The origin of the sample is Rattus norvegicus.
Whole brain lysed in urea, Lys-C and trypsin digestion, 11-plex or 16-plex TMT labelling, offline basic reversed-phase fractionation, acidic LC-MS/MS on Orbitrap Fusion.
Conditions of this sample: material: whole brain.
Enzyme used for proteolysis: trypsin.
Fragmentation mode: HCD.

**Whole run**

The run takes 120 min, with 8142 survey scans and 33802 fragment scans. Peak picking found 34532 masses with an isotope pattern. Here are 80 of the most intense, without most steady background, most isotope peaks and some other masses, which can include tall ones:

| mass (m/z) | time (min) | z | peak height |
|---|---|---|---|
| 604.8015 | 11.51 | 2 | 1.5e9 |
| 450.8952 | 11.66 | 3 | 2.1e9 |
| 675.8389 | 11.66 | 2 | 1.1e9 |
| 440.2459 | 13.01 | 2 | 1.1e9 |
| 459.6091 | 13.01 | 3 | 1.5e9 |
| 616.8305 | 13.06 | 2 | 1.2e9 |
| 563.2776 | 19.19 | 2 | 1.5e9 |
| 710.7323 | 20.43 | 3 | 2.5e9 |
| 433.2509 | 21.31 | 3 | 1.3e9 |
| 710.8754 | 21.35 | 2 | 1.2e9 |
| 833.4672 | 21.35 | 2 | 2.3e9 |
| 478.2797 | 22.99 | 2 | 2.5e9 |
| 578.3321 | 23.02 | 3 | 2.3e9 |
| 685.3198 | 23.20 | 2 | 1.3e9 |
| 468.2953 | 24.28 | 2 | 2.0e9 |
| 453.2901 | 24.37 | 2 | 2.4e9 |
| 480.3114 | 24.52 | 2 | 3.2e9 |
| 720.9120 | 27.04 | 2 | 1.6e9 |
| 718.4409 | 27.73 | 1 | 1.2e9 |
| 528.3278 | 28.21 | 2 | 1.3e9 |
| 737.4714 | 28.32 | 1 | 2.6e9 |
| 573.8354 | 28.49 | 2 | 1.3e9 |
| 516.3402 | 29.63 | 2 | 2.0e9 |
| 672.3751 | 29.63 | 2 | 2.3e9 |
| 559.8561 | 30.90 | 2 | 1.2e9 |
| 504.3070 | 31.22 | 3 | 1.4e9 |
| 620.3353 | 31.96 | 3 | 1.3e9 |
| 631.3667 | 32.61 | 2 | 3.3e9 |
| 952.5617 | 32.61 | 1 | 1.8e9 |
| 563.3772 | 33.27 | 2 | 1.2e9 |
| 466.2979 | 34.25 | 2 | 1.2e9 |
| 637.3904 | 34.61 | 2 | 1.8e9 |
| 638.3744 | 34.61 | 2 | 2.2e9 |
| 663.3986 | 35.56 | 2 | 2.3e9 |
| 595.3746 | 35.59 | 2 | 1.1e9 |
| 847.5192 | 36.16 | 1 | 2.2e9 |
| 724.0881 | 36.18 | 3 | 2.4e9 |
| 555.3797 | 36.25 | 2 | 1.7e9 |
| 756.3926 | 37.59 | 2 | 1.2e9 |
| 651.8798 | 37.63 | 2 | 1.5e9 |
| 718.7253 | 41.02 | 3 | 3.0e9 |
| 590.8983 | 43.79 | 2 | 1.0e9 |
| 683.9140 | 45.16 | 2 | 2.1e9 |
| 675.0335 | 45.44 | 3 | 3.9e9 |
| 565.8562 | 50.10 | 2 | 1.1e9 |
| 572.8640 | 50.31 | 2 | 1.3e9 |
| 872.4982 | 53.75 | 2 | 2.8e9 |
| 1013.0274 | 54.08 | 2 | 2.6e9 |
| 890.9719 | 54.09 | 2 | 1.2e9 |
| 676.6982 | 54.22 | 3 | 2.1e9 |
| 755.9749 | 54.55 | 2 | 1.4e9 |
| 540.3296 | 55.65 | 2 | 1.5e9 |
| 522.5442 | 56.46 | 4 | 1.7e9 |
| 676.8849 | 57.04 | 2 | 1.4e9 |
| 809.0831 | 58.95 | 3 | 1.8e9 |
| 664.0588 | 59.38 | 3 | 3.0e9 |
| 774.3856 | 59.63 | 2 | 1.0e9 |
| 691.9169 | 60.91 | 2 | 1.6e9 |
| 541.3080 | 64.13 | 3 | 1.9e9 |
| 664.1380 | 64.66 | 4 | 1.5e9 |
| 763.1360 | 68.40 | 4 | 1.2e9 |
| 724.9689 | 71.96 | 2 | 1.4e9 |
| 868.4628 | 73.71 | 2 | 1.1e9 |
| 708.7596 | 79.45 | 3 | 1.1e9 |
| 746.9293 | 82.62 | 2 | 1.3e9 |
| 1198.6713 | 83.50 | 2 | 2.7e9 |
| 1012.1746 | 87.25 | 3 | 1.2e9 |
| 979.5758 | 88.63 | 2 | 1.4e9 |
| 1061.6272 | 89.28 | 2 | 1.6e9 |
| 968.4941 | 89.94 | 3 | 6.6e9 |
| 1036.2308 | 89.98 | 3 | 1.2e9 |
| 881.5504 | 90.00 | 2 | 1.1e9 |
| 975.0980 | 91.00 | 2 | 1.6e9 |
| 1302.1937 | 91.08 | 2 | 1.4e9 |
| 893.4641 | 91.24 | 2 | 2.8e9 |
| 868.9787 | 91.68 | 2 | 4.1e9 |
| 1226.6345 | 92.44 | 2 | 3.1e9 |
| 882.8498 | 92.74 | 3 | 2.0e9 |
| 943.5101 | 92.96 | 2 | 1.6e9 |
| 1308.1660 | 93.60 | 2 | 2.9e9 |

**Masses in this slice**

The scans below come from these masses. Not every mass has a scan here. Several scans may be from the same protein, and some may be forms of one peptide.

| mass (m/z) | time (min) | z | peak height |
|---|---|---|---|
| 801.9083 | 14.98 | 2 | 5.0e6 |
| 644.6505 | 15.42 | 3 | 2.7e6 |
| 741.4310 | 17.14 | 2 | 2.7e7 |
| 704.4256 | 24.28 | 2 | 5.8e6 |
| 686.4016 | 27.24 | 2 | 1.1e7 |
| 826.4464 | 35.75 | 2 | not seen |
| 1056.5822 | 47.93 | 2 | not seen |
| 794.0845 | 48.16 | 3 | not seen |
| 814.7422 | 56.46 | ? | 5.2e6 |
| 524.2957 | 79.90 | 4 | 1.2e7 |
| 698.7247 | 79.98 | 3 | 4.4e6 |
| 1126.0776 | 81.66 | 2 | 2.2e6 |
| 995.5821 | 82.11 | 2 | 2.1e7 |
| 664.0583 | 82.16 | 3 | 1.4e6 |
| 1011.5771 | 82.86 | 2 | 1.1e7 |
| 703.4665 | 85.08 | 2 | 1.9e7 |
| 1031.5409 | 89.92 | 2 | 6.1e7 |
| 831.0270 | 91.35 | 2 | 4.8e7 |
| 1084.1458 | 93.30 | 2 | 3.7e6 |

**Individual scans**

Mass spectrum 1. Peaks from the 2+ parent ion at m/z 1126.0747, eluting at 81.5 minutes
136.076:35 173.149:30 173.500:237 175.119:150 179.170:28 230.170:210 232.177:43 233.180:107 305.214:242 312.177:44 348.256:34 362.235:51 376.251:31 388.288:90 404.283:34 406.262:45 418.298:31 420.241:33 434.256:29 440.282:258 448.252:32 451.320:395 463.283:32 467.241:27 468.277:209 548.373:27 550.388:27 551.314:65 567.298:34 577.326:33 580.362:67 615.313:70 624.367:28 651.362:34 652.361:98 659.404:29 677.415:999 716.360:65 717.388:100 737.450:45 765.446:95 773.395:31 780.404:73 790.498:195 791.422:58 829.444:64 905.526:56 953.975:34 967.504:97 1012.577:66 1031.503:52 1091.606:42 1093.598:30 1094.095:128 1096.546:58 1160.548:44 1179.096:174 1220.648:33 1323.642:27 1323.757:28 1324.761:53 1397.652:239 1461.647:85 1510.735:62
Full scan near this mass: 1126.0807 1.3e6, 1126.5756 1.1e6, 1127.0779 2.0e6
Annotation:
| m/z | ion |
|---|---|
| 451.320 | y1 +K[+304.2071] |
| 580.362 | y2 +E |
| 677.415 | y3 +P |
| 790.498 | y4 +I |
| 905.526 | y5 +D |
| 1091.606 | y6 +W |
| 1220.648 | y7 +E |
| 468.277 | b1 +[+304.2071]-Y |
| 615.313 | b2 +M[+15.9949] |
| 716.360 | b3 +T |
| 829.444 | b4 +I |
| 1031.503 | b6 +SD |
| 1160.548 | b7 +E |
| 1461.647 | b9 +WD |
| 659.404 | y3-18 |
| 551.314 | b2-64 |
| 652.361 | b3-64 |
| 765.446 | b4-64 |
| 967.504 | b6-64 |
| 1096.546 | b7-64 |
| 1397.652 | b9-64 |
| 1510.735 | b10-64 |
| 440.282 | a1 |
| 136.076 | immonium Y |
| 305.214 | whole tag |
Hits:
- [+304.2071]-YM[+15.9949]TISDEWDIPEK[+304.2071] - almost certain, 99%

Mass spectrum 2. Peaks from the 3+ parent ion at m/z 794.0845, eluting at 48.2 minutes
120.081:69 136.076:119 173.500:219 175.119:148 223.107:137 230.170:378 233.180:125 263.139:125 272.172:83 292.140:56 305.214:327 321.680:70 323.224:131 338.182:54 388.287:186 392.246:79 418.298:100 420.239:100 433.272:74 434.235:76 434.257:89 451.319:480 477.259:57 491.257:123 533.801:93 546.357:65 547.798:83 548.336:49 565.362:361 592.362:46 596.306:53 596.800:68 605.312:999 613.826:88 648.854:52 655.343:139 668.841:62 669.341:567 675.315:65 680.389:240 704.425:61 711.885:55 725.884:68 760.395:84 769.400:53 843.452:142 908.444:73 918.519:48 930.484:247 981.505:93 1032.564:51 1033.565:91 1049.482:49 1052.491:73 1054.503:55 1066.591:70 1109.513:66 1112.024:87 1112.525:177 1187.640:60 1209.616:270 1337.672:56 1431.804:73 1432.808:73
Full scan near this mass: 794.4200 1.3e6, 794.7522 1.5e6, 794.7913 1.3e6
Annotation:
| m/z | ion |
|---|---|
| 451.319 | y1 +K[+304.2071] |
| 565.362 | y2 +N |
| 680.389 | y3 +D |
| 843.452 | y4 +Y |
| 930.484 | y5 +S |
| 434.235 | b4^2 |
| 981.505 | b5 +N |
| 491.257 | b5^2 |
| 547.798 | b6^2 +L |
| 1209.616 | b7 +D |
| 605.312 | b7^2 |
| 1337.672 | b8 +Q |
| 669.341 | b8^2 |
| 725.884 | b9^2 +L |
| 769.400 | b10^2 +S |
| 908.444 | b12^2 +YD |
| 548.336 | y2-17 |
| 596.306 | b7-18^2 |
| 596.800 | b7-17^2 |
| 760.395 | b10-18^2 |
| 136.076 | immonium Y |
| 305.214 | whole tag |
Hits:
- [+304.2071]-RNYENLDQLSYDNK[+304.2071] - almost certain, 99%

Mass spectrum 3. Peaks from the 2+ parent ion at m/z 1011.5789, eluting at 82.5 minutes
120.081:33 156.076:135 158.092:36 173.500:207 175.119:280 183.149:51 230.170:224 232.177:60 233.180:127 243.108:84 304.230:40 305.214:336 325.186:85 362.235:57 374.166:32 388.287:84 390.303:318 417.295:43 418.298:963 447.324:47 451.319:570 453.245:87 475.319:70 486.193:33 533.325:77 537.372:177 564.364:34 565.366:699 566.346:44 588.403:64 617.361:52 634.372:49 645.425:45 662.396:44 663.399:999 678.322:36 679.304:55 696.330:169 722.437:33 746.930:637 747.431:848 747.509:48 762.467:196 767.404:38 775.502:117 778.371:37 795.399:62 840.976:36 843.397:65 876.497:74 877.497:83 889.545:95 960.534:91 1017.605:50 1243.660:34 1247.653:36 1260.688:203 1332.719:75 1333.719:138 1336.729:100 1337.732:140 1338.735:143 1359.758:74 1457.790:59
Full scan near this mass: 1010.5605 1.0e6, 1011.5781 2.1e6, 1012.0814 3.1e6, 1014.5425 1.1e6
Annotation:
| m/z | ion |
|---|---|
| 451.319 | y1 +K[+304.2071] |
| 566.346 | y2 +D |
| 663.399 | y3 +P |
| 762.467 | y4 +V |
| 877.497 | y5 +D |
| 1247.653 | y8 +NQQ |
| 1457.790 | y10 +PL |
| 418.298 | b1 +[+304.2071]-L |
| 565.366 | b2 +F |
| 775.502 | b4 +PL |
| 889.545 | b5 +N |
| 1017.605 | b6 +Q |
| 1260.688 | b8 +QD |
| 1359.758 | b9 +V |
| 1243.660 | b8-17 |
| 390.303 | a1 |
| 537.372 | a2 |
| 747.509 | a4 |
| 243.108 | NQ internal |
| 325.186 | PLN internal |
| 453.245 | PLNQ internal |
| 486.193 | NQQD internal |
| 696.330 | PLNQQD internal |
| 120.081 | immonium F |
| 305.214 | whole tag |
Hits:
- [+304.2071]-LFPLNQQDVPDK[+304.2071] - almost certain, 99%

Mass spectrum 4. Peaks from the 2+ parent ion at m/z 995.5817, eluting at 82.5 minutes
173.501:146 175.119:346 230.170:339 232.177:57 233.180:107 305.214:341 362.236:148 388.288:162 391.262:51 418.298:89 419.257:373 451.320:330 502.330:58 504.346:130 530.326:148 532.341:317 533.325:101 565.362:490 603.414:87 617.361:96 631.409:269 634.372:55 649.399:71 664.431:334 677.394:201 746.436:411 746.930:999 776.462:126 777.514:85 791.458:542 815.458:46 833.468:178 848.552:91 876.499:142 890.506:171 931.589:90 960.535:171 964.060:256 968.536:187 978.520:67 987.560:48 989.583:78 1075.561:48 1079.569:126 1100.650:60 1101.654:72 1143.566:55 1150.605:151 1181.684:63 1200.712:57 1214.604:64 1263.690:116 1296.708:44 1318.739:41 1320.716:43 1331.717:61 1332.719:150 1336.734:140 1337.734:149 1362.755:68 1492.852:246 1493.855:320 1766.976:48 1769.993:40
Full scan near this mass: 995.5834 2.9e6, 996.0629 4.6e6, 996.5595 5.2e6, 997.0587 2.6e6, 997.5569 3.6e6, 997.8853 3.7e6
Annotation:
| m/z | ion |
|---|---|
| 451.320 | y1 +K[+304.2071] |
| 565.362 | y2 +N |
| 791.458 | y4 +PE |
| 362.236 | b1 +[+304.2071]-G |
| 530.326 | b3 +PA |
| 677.394 | b4 +F |
| 776.462 | b5 +V |
| 890.506 | b6 +N |
| 987.560 | b7 +P |
| 1100.650 | b8 +L |
| 502.330 | a3 |
| 649.399 | a4 |
| 305.214 | whole tag |
| 1101.654 | b8 isotope |
Hits:
- [+304.2071]-GPAFVNPLVPENK[+304.2071] - almost certain, 99%

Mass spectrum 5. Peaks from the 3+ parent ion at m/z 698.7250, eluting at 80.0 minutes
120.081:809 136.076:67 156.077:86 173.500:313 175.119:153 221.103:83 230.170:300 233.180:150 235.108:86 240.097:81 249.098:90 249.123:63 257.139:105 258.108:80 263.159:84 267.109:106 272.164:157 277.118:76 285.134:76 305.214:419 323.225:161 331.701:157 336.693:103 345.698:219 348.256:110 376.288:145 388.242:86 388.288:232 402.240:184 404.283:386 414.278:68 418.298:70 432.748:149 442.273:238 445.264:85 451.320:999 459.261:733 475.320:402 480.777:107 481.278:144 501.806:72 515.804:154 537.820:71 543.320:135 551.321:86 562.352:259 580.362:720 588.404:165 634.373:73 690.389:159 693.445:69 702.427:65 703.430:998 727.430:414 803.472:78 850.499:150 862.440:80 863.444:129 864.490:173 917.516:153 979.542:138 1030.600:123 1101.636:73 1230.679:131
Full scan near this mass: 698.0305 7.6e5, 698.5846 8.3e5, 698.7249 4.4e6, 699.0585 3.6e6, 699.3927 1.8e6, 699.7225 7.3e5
Annotation:
| m/z | ion |
|---|---|
| 451.320 | y1 +K[+304.2071] |
| 580.362 | y2 +E |
| 727.430 | y3 +F |
| 864.490 | y4 +H |
| 432.748 | y4^2 |
| 442.273 | b1 +[+304.2071]-H |
| 543.320 | b2 +T |
| 272.164 | b2^2 |
| 690.389 | b3 +F |
| 345.698 | b3^2 |
| 803.472 | b4 +L |
| 402.240 | b4^2 |
| 917.516 | b5 +N |
| 459.261 | b5^2 |
| 1030.600 | b6 +I |
| 515.804 | b6^2 |
| 1101.636 | b7 +A |
| 551.321 | b7^2 |
| 1230.679 | b8 +E |
| 562.352 | y2-18 |
| 263.159 | b2-18^2 |
| 336.693 | b3-18^2 |
| 414.278 | a1 |
| 249.098 | EH-18 internal |
| 249.123 | TF internal |
| 257.139 | HF-28 internal |
| 267.109 | EH internal |
| 277.118 | FE internal |
| 285.134 | HF internal |
| 120.081 | immonium F |
| 305.214 | whole tag |
Hits:
- [+304.2071]-HTFLNIAEHFEK[+304.2071] - almost certain, 99%

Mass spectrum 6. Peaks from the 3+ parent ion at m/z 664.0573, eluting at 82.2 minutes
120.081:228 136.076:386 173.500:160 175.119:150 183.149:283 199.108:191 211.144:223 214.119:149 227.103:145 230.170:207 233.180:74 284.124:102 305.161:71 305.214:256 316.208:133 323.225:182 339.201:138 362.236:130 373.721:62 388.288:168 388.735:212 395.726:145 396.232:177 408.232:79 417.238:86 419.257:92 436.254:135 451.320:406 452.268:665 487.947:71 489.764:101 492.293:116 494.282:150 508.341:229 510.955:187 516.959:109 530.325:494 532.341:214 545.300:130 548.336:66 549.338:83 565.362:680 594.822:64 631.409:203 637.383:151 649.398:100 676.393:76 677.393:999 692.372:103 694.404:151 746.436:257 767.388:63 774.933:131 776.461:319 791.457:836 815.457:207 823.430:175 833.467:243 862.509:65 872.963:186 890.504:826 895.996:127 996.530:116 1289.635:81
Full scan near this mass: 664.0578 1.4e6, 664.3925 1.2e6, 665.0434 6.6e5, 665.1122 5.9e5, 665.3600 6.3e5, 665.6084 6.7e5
Same neutral mass as scan 4, at another charge and at about the same time. Shared peaks include that scan's b1, b3, b4, b5, b6, y1, y2 and y4.
Annotation:
| m/z | ion |
|---|---|
| 451.320 | y1 +K[+304.2071] |
| 565.362 | y2 +N |
| 694.404 | y3 +E |
| 791.457 | y4 +P |
| 396.232 | y4^2 |
| 362.236 | b1 +[+304.2071]-G |
| 530.325 | b3 +PA |
| 677.393 | b4 +F |
| 776.461 | b5 +V |
| 890.504 | b6 +N |
| 548.336 | y2-17 |
| 676.393 | y3-18 |
| 649.398 | a4 |
| 862.509 | a6 |
| 120.081 | immonium F |
| 305.214 | whole tag |
Hits:
- [+304.2071]-GPAFVNPLVPENK[+304.2071] - almost certain, 99%

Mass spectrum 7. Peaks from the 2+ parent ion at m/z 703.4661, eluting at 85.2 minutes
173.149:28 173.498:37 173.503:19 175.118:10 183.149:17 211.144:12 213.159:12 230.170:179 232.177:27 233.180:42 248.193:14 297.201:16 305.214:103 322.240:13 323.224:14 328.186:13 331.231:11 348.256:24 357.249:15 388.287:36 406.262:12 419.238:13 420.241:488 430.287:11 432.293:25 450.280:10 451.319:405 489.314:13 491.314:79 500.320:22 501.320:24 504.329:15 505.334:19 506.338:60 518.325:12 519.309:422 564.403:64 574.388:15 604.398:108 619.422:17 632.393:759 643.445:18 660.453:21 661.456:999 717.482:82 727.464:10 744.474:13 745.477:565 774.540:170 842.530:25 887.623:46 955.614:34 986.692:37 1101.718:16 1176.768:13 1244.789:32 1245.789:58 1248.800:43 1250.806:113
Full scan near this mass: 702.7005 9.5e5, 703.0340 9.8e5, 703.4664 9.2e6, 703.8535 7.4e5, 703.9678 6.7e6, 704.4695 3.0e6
Annotation:
| m/z | ion |
|---|---|
| 451.319 | y1 +K[+304.2071] |
| 564.403 | y2 +L |
| 661.456 | y3 +P |
| 774.540 | y4 +L |
| 887.623 | y5 +L |
| 986.692 | y6 +V |
| 420.241 | b1 +[+304.2071]-D |
| 519.309 | b2 +V |
| 632.393 | b3 +L |
| 745.477 | b4 +L |
| 842.530 | b5 +P |
| 955.614 | b6 +L |
| 643.445 | y3-18 |
| 727.464 | b4-18 |
| 491.314 | a2 |
| 604.398 | a3 |
| 717.482 | a4 |
| 183.149 | LP-28 internal |
| 211.144 | LP internal |
| 213.159 | VL internal |
| 305.214 | whole tag |
Hits:
- [+304.2071]-DVLLPLK[+304.2071] - highly likely, 90%

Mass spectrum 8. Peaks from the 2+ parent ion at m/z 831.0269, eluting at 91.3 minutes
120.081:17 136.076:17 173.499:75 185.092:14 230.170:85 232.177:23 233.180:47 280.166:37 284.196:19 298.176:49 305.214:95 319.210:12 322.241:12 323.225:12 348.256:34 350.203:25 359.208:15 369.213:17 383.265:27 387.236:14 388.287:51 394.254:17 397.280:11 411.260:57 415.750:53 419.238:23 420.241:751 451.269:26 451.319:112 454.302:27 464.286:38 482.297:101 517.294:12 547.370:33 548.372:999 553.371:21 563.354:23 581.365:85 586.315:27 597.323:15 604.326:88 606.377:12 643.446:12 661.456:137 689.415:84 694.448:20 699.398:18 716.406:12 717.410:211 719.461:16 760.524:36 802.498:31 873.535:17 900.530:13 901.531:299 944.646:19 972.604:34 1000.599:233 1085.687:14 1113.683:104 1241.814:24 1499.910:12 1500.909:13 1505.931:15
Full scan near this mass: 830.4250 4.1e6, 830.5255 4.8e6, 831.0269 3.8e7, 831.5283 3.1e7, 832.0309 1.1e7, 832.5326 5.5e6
Annotation:
| m/z | ion |
|---|---|
| 451.319 | y1 +K[+304.2071] |
| 548.372 | y2 +P |
| 661.456 | y3 +I |
| 760.524 | y4 +V |
| 944.646 | y6 +LA |
| 1241.814 | y9 +PSL |
| 420.241 | b1 +[+304.2071]-D |
| 517.294 | b2 +P |
| 604.326 | b3 +S |
| 717.410 | b4 +L |
| 901.531 | b6 +LA |
| 1000.599 | b7 +V |
| 1113.683 | b8 +I |
| 643.446 | y3-18 |
| 586.315 | b3-18 |
| 699.398 | b4-18 |
| 689.415 | a4 |
| 873.535 | a6 |
| 972.604 | a7 |
| 1085.687 | a8 |
| 185.092 | PS internal |
| 280.166 | PSL-18 internal |
| 284.196 | LAV internal |
| 298.176 | PSL internal |
| 397.280 | LLAV internal |
| 411.260 | PSLL internal |
| 482.297 | PSLLA internal |
| 581.365 | PSLLAV internal |
| 305.214 | whole tag |
Hits:
- [+304.2071]-DPSLLAVIPK[+304.2071] - almost certain, 99%

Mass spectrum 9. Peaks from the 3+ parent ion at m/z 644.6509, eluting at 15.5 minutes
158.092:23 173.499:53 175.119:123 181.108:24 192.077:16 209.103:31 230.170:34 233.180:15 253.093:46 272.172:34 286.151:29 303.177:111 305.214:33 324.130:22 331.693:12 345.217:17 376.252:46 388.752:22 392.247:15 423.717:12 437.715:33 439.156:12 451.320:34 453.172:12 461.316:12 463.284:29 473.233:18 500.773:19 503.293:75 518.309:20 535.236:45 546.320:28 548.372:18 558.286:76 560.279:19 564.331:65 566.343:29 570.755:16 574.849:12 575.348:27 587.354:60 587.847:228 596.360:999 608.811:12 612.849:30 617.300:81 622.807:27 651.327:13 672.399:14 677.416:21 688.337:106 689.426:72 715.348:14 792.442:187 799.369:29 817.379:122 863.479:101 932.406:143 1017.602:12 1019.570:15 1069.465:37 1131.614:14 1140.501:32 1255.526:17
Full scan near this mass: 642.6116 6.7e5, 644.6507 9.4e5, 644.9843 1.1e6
Annotation:
| m/z | ion |
|---|---|
| 175.119 | y1 +R |
| 303.177 | y2 +Q |
| 560.279 | y5 +GAE |
| 617.300 | y6 +G |
| 688.337 | y7 +A |
| 817.379 | y8 +E |
| 932.406 | y9 +D |
| 1069.465 | y10 +H |
| 535.236 | y10^2 |
| 1140.501 | y11 +A |
| 570.755 | y11^2 |
| 1255.526 | y12 +D |
| 376.252 | b1 +[+304.2071]-A |
| 463.284 | b2 +S |
| 564.331 | b3 +T |
| 677.416 | b4 +L |
| 792.442 | b5 +D |
| 863.479 | b6 +A |
| 500.773 | b7^2 +H |
| 558.286 | b8^2 +D |
| 622.807 | b9^2 +E |
| 715.348 | b12^2 +AGG |
| 158.092 | y1-17 |
| 286.151 | y2-17 |
| 799.369 | y8-18 |
| 546.320 | b3-18 |
| 181.108 | AH-28 internal |
| 209.103 | AH internal |
| 253.093 | HD internal |
| 324.130 | DAH internal |
| 439.156 | DAHD internal |
| 453.172 | AHDE internal |
| 305.214 | whole tag |
Hits:
- [+304.2071]-ASTLDAHDEAGGAEQR - almost certain, 99%

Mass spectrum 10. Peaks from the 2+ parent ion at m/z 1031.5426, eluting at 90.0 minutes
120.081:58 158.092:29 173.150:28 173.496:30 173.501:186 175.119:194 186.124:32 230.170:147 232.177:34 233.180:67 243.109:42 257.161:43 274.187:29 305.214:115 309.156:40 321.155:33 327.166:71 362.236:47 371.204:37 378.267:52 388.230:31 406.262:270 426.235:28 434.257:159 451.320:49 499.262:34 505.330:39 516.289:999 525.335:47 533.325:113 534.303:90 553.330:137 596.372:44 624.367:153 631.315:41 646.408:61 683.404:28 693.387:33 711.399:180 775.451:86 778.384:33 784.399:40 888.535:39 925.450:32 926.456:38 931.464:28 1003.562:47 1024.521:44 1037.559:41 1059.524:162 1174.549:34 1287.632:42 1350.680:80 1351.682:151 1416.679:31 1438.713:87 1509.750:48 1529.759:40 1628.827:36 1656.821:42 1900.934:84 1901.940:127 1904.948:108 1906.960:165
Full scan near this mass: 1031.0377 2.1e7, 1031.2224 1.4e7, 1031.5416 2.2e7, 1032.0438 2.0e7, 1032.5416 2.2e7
Annotation:
| m/z | ion |
|---|---|
| 175.119 | y1 +R |
| 534.303 | y4 +PVY |
| 784.399 | y6 +SY |
| 931.464 | y7 +F |
| 1059.524 | y8 +Q |
| 1174.549 | y9 +D |
| 1287.632 | y10 +I |
| 1416.679 | y11 +E |
| 1529.759 | y12 +I |
| 1628.827 | y13 +V |
| 434.257 | b1 +[+304.2071]-E |
| 533.325 | b2 +V |
| 646.408 | b3 +I |
| 775.451 | b4 +E |
| 888.535 | b5 +I |
| 1003.562 | b6 +D |
| 158.092 | y1-17 |
| 321.155 | y2-17 |
| 516.289 | y4-18 |
| 406.262 | a1 |
| 505.330 | a2 |
| 120.081 | immonium F |
| 305.214 | whole tag |
Hits:
- [+304.2071]-EVIEIDQFSYPVYR - almost certain, 99%

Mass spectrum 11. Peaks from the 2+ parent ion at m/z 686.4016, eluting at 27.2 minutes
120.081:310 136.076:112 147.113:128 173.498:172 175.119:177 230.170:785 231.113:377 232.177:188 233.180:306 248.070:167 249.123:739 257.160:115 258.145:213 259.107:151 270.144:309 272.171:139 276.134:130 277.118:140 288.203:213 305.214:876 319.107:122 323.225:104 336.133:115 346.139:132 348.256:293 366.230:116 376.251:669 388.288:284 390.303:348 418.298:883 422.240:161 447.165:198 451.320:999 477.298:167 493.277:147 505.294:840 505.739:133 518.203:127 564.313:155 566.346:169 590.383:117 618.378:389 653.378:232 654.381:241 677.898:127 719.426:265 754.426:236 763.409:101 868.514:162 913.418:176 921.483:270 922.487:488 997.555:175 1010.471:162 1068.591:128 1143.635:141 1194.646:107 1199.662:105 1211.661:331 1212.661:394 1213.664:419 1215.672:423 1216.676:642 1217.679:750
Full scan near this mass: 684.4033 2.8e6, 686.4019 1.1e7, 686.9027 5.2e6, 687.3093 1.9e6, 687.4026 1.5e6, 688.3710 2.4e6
Annotation:
| m/z | ion |
|---|---|
| 451.320 | y1 +K[+304.2071] |
| 566.346 | y2 +D |
| 653.378 | y3 +S |
| 754.426 | y4 +T |
| 376.251 | b1 +[+304.2071]-A |
| 505.294 | b2 +E |
| 618.378 | b3 +L |
| 719.426 | b4 +T |
| 921.483 | b6 +SD |
| 348.256 | a1 |
| 477.298 | a2 |
| 590.383 | a3 |
| 305.214 | whole tag |
Hits:
- [+304.2071]-AELTSDK[+304.2071] - almost certain, 98%

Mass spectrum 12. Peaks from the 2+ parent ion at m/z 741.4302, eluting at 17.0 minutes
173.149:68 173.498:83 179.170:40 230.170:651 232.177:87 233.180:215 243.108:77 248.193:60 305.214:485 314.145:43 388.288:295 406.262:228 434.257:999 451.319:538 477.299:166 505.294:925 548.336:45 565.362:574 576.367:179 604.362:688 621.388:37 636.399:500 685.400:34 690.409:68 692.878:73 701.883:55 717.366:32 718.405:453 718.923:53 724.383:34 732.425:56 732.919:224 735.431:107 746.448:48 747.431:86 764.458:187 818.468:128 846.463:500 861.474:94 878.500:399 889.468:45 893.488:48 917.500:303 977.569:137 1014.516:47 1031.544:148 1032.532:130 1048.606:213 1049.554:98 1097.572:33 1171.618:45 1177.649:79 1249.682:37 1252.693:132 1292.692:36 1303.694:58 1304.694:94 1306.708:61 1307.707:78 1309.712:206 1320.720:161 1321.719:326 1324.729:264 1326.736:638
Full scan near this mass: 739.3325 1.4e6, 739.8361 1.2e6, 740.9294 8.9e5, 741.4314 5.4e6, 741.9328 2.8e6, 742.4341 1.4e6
Annotation:
| m/z | ion |
|---|---|
| 451.319 | y1 +K[+304.2071] |
| 565.362 | y2 +N |
| 636.399 | y3 +A |
| 764.458 | y4 +Q |
| 878.500 | y5 +N |
| 977.569 | y6 +V |
| 1048.606 | y7 +A |
| 434.257 | b1 +[+304.2071]-E |
| 505.294 | b2 +A |
| 604.362 | b3 +V |
| 718.405 | b4 +N |
| 846.463 | b5 +Q |
| 917.500 | b6 +A |
| 1031.544 | b7 +N |
| 548.336 | y2-17 |
| 746.448 | y4-18 |
| 747.431 | y4-17 |
| 861.474 | y5-17 |
| 1014.516 | b7-17 |
| 406.262 | a1 |
| 477.299 | a2 |
| 576.367 | a3 |
| 690.409 | a4 |
| 818.468 | a5 |
| 732.425 | p-18^2 |
| 732.919 | p-17^2 |
| 243.108 | NQ internal |
| 314.145 | NQA internal |
| 305.214 | whole tag |
Hits:
- [+304.2071]-EAVNQANK[+304.2071] - almost certain, 99%

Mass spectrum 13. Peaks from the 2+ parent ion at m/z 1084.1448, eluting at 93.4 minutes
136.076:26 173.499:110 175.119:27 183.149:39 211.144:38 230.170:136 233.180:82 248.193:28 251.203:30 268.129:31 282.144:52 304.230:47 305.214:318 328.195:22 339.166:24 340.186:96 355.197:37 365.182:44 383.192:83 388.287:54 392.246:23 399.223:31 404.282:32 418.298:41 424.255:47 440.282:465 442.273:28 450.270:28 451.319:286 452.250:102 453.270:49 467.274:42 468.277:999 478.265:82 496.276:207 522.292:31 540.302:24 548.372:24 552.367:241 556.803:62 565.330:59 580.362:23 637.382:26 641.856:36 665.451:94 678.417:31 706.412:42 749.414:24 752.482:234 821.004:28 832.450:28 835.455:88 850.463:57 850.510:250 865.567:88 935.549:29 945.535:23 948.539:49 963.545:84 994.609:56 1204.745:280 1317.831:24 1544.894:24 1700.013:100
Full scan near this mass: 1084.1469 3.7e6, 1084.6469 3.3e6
Annotation:
| m/z | ion |
|---|---|
| 451.319 | y1 +K[+304.2071] |
| 552.367 | y2 +T |
| 665.451 | y3 +I |
| 752.482 | y4 +S |
| 865.567 | y5 +I |
| 994.609 | y6 +E |
| 1204.745 | y8 +PL |
| 1317.831 | y9 +L |
| 1700.013 | y13 |
| 850.510 | y13^2 |
| 468.277 | b1 +[+304.2071]-Y |
| 565.330 | b2 +P |
| 749.414 | b4 +PS |
| 850.463 | b5 +T |
| 963.545 | b6 +L |
| 832.450 | b5-18 |
| 945.535 | b6-18 |
| 440.282 | a1 |
| 935.549 | a6 |
| 183.149 | LP-28 internal |
| 211.144 | LP internal |
| 282.144 | PPS internal |
| 340.186 | PLE internal |
| 383.192 | PPST internal |
| 399.223 | PSTL internal |
| 453.270 | LPLE internal |
| 496.276 | PPSTL internal |
| 540.302 | PLEIS internal |
| 136.076 | immonium Y |
| 305.214 | whole tag |
Hits:
- [+304.2071]-YPPSTLPLEISITK[+304.2071] - almost certain, 99%

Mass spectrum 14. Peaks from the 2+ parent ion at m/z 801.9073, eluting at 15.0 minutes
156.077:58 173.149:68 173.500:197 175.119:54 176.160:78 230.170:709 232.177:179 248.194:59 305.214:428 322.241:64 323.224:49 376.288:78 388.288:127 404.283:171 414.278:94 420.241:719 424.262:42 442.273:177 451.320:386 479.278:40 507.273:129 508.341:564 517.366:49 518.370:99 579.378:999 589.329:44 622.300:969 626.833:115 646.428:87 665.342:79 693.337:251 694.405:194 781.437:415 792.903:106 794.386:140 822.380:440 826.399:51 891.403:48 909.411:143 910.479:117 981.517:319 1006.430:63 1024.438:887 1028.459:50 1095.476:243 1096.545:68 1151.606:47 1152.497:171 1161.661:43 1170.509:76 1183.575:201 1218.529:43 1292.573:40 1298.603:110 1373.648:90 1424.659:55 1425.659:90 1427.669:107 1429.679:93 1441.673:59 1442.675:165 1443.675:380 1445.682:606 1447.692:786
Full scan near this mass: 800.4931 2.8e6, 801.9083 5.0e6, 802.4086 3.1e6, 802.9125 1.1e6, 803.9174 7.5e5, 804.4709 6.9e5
Annotation:
| m/z | ion |
|---|---|
| 451.320 | y1 +K[+304.2071] |
| 508.341 | y2 +G |
| 579.378 | y3 +A |
| 694.405 | y4 +D |
| 781.437 | y5 +S |
| 910.479 | y6 +E |
| 981.517 | y7 +A |
| 1096.545 | y8 +D |
| 1183.575 | y9 +S |
| 420.241 | b1 +[+304.2071]-D |
| 507.273 | b2 +S |
| 622.300 | b3 +D |
| 693.337 | b4 +A |
| 822.380 | b5 +E |
| 909.411 | b6 +S |
| 1024.438 | b7 +D |
| 1095.476 | b8 +A |
| 1152.497 | b9 +G |
| 891.403 | b6-18 |
| 1006.430 | b7-18 |
| 479.278 | a2 |
| 665.342 | a4 |
| 794.386 | a5 |
| 792.903 | p-18^2 |
| 305.214 | whole tag |
Hits:
- [+304.2071]-DSDAESDAGK[+304.2071] - almost certain, 99%

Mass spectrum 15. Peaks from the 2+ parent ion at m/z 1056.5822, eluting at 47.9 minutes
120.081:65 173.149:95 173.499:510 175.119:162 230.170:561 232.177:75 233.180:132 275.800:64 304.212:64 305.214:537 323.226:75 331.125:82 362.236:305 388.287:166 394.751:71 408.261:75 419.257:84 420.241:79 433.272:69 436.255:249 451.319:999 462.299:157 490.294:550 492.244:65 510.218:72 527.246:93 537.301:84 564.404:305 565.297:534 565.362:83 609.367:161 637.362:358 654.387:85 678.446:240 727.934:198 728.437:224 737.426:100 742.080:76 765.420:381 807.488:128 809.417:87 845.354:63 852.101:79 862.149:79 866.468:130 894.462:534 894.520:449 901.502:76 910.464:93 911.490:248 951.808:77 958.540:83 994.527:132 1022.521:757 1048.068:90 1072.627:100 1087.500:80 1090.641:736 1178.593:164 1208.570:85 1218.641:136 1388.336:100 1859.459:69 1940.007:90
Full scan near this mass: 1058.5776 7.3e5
Annotation:
| m/z | ion |
|---|---|
| 451.319 | y1 +K[+304.2071] |
| 564.404 | y2 +L |
| 678.446 | y3 +N |
| 807.488 | y4 +E |
| 894.520 | y5 +S |
| 1090.641 | y7 +PV |
| 362.236 | b1 +[+304.2071]-G |
| 490.294 | b2 +Q |
| 637.362 | b3 +F |
| 765.420 | b4 +Q |
| 894.462 | b5 +E |
| 1022.521 | b6 +Q |
| 1218.641 | b8 +PV |
| 1072.627 | y7-18 |
| 462.299 | a2 |
| 609.367 | a3 |
| 737.426 | a4 |
| 866.468 | a5 |
| 994.527 | a6 |
| 1048.068 | p-17^2 |
| 331.125 | SEN internal |
| 527.246 | PVSEN internal |
| 120.081 | immonium F |
| 305.214 | whole tag |
Hits:
- [+304.2071]-GQFQEQPVSENLK[+304.2071] - almost certain, 99%

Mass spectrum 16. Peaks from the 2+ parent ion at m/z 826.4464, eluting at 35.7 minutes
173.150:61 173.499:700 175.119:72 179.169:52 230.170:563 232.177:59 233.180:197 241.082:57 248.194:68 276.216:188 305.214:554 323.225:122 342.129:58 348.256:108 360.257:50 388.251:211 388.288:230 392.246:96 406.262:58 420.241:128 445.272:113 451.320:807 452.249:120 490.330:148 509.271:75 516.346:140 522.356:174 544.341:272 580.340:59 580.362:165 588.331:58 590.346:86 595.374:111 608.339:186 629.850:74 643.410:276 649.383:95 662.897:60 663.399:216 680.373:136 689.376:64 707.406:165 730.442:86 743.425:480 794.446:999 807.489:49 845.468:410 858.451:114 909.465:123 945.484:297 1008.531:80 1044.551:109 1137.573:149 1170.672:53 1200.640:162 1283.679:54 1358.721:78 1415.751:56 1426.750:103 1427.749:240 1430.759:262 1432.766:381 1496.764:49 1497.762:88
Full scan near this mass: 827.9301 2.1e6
Annotation:
| m/z | ion |
|---|---|
| 451.320 | y1 +K[+304.2071] |
| 580.362 | y2 +E |
| 743.425 | y3 +Y |
| 858.451 | y4 +D |
| 945.484 | y5 +S |
| 1044.551 | y6 +V |
| 1200.640 | y8 +GV |
| 452.249 | b1 +[+304.2071]-M[+15.9949] |
| 509.271 | b2 +G |
| 608.339 | b3 +V |
| 707.406 | b4 +V |
| 794.446 | b5 +S |
| 909.465 | b6 +D |
| 445.272 | b2-64 |
| 544.341 | b3-64 |
| 643.410 | b4-64 |
| 730.442 | b5-64 |
| 845.468 | b6-64 |
| 1008.531 | b7-64 |
| 1137.573 | b8-64 |
| 580.340 | a3 |
| 305.214 | whole tag |
Hits:
- [+304.2071]-M[+15.9949]GVVSDYEK[+304.2071] - almost certain, 99%

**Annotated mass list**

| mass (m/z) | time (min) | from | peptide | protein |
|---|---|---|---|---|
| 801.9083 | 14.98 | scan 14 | [+304.2071]-DSDAESDAGK[+304.2071] | Mtcl1 |
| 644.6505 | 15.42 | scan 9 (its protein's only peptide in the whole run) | [+304.2071]-ASTLDAHDEAGGAEQR | Ppp4r1 (rests on one peptide) |
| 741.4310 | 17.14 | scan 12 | [+304.2071]-EAVNQANK[+304.2071] | Grin1 (or a close relative) |
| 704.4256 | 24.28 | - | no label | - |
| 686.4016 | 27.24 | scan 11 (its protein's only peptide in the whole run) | [+304.2071]-AELTSDK[+304.2071] | Sdc2 (rests on one peptide) |
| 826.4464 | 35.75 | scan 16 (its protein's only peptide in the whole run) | [+304.2071]-M[+15.9949]GVVSDYEK[+304.2071] | Uba5 (rests on one peptide) |
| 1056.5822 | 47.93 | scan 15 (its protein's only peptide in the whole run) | [+304.2071]-GQFQEQPVSENLK[+304.2071] | Col4a6 (rests on one peptide) |
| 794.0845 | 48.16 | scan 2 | [+304.2071]-RNYENLDQLSYDNK[+304.2071] | Grin1 |
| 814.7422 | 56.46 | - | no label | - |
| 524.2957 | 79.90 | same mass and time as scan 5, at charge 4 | [+304.2071]-HTFLNIAEHFEK[+304.2071] | Exoc2 |
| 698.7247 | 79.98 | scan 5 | [+304.2071]-HTFLNIAEHFEK[+304.2071] | Exoc2 |
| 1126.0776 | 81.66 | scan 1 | [+304.2071]-YM[+15.9949]TISDEWDIPEK[+304.2071] | Eif3b |
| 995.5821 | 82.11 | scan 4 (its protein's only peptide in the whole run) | [+304.2071]-GPAFVNPLVPENK[+304.2071] | Acot9 (rests on one peptide) |
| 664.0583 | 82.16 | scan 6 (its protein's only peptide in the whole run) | [+304.2071]-GPAFVNPLVPENK[+304.2071] | Acot9 (rests on one peptide) |
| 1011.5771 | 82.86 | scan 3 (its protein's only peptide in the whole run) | [+304.2071]-LFPLNQQDVPDK[+304.2071] | Eif2b1 (rests on one peptide) |
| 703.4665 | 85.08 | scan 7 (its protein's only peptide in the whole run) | [+304.2071]-DVLLPLK[+304.2071] | Ube2j1 (rests on one peptide) |
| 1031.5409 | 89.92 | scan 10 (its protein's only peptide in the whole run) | [+304.2071]-EVIEIDQFSYPVYR | Rcbtb1 (rests on one peptide) |
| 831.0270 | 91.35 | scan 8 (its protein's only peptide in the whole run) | [+304.2071]-DPSLLAVIPK[+304.2071] | Xpo5 (rests on one peptide) |
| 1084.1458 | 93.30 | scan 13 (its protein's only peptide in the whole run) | [+304.2071]-YPPSTLPLEISITK[+304.2071] | Fat2 (rests on one peptide) |

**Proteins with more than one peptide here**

- Scans 2 and 12: 2 peptides of Isoform B of Glutamate receptor ionotropic, NMDA 1 (Grin1, P35439-2). These scans cover residues 44-51 and 194-207 of its 959 residues. 1 of the peptides could also come from a close relative.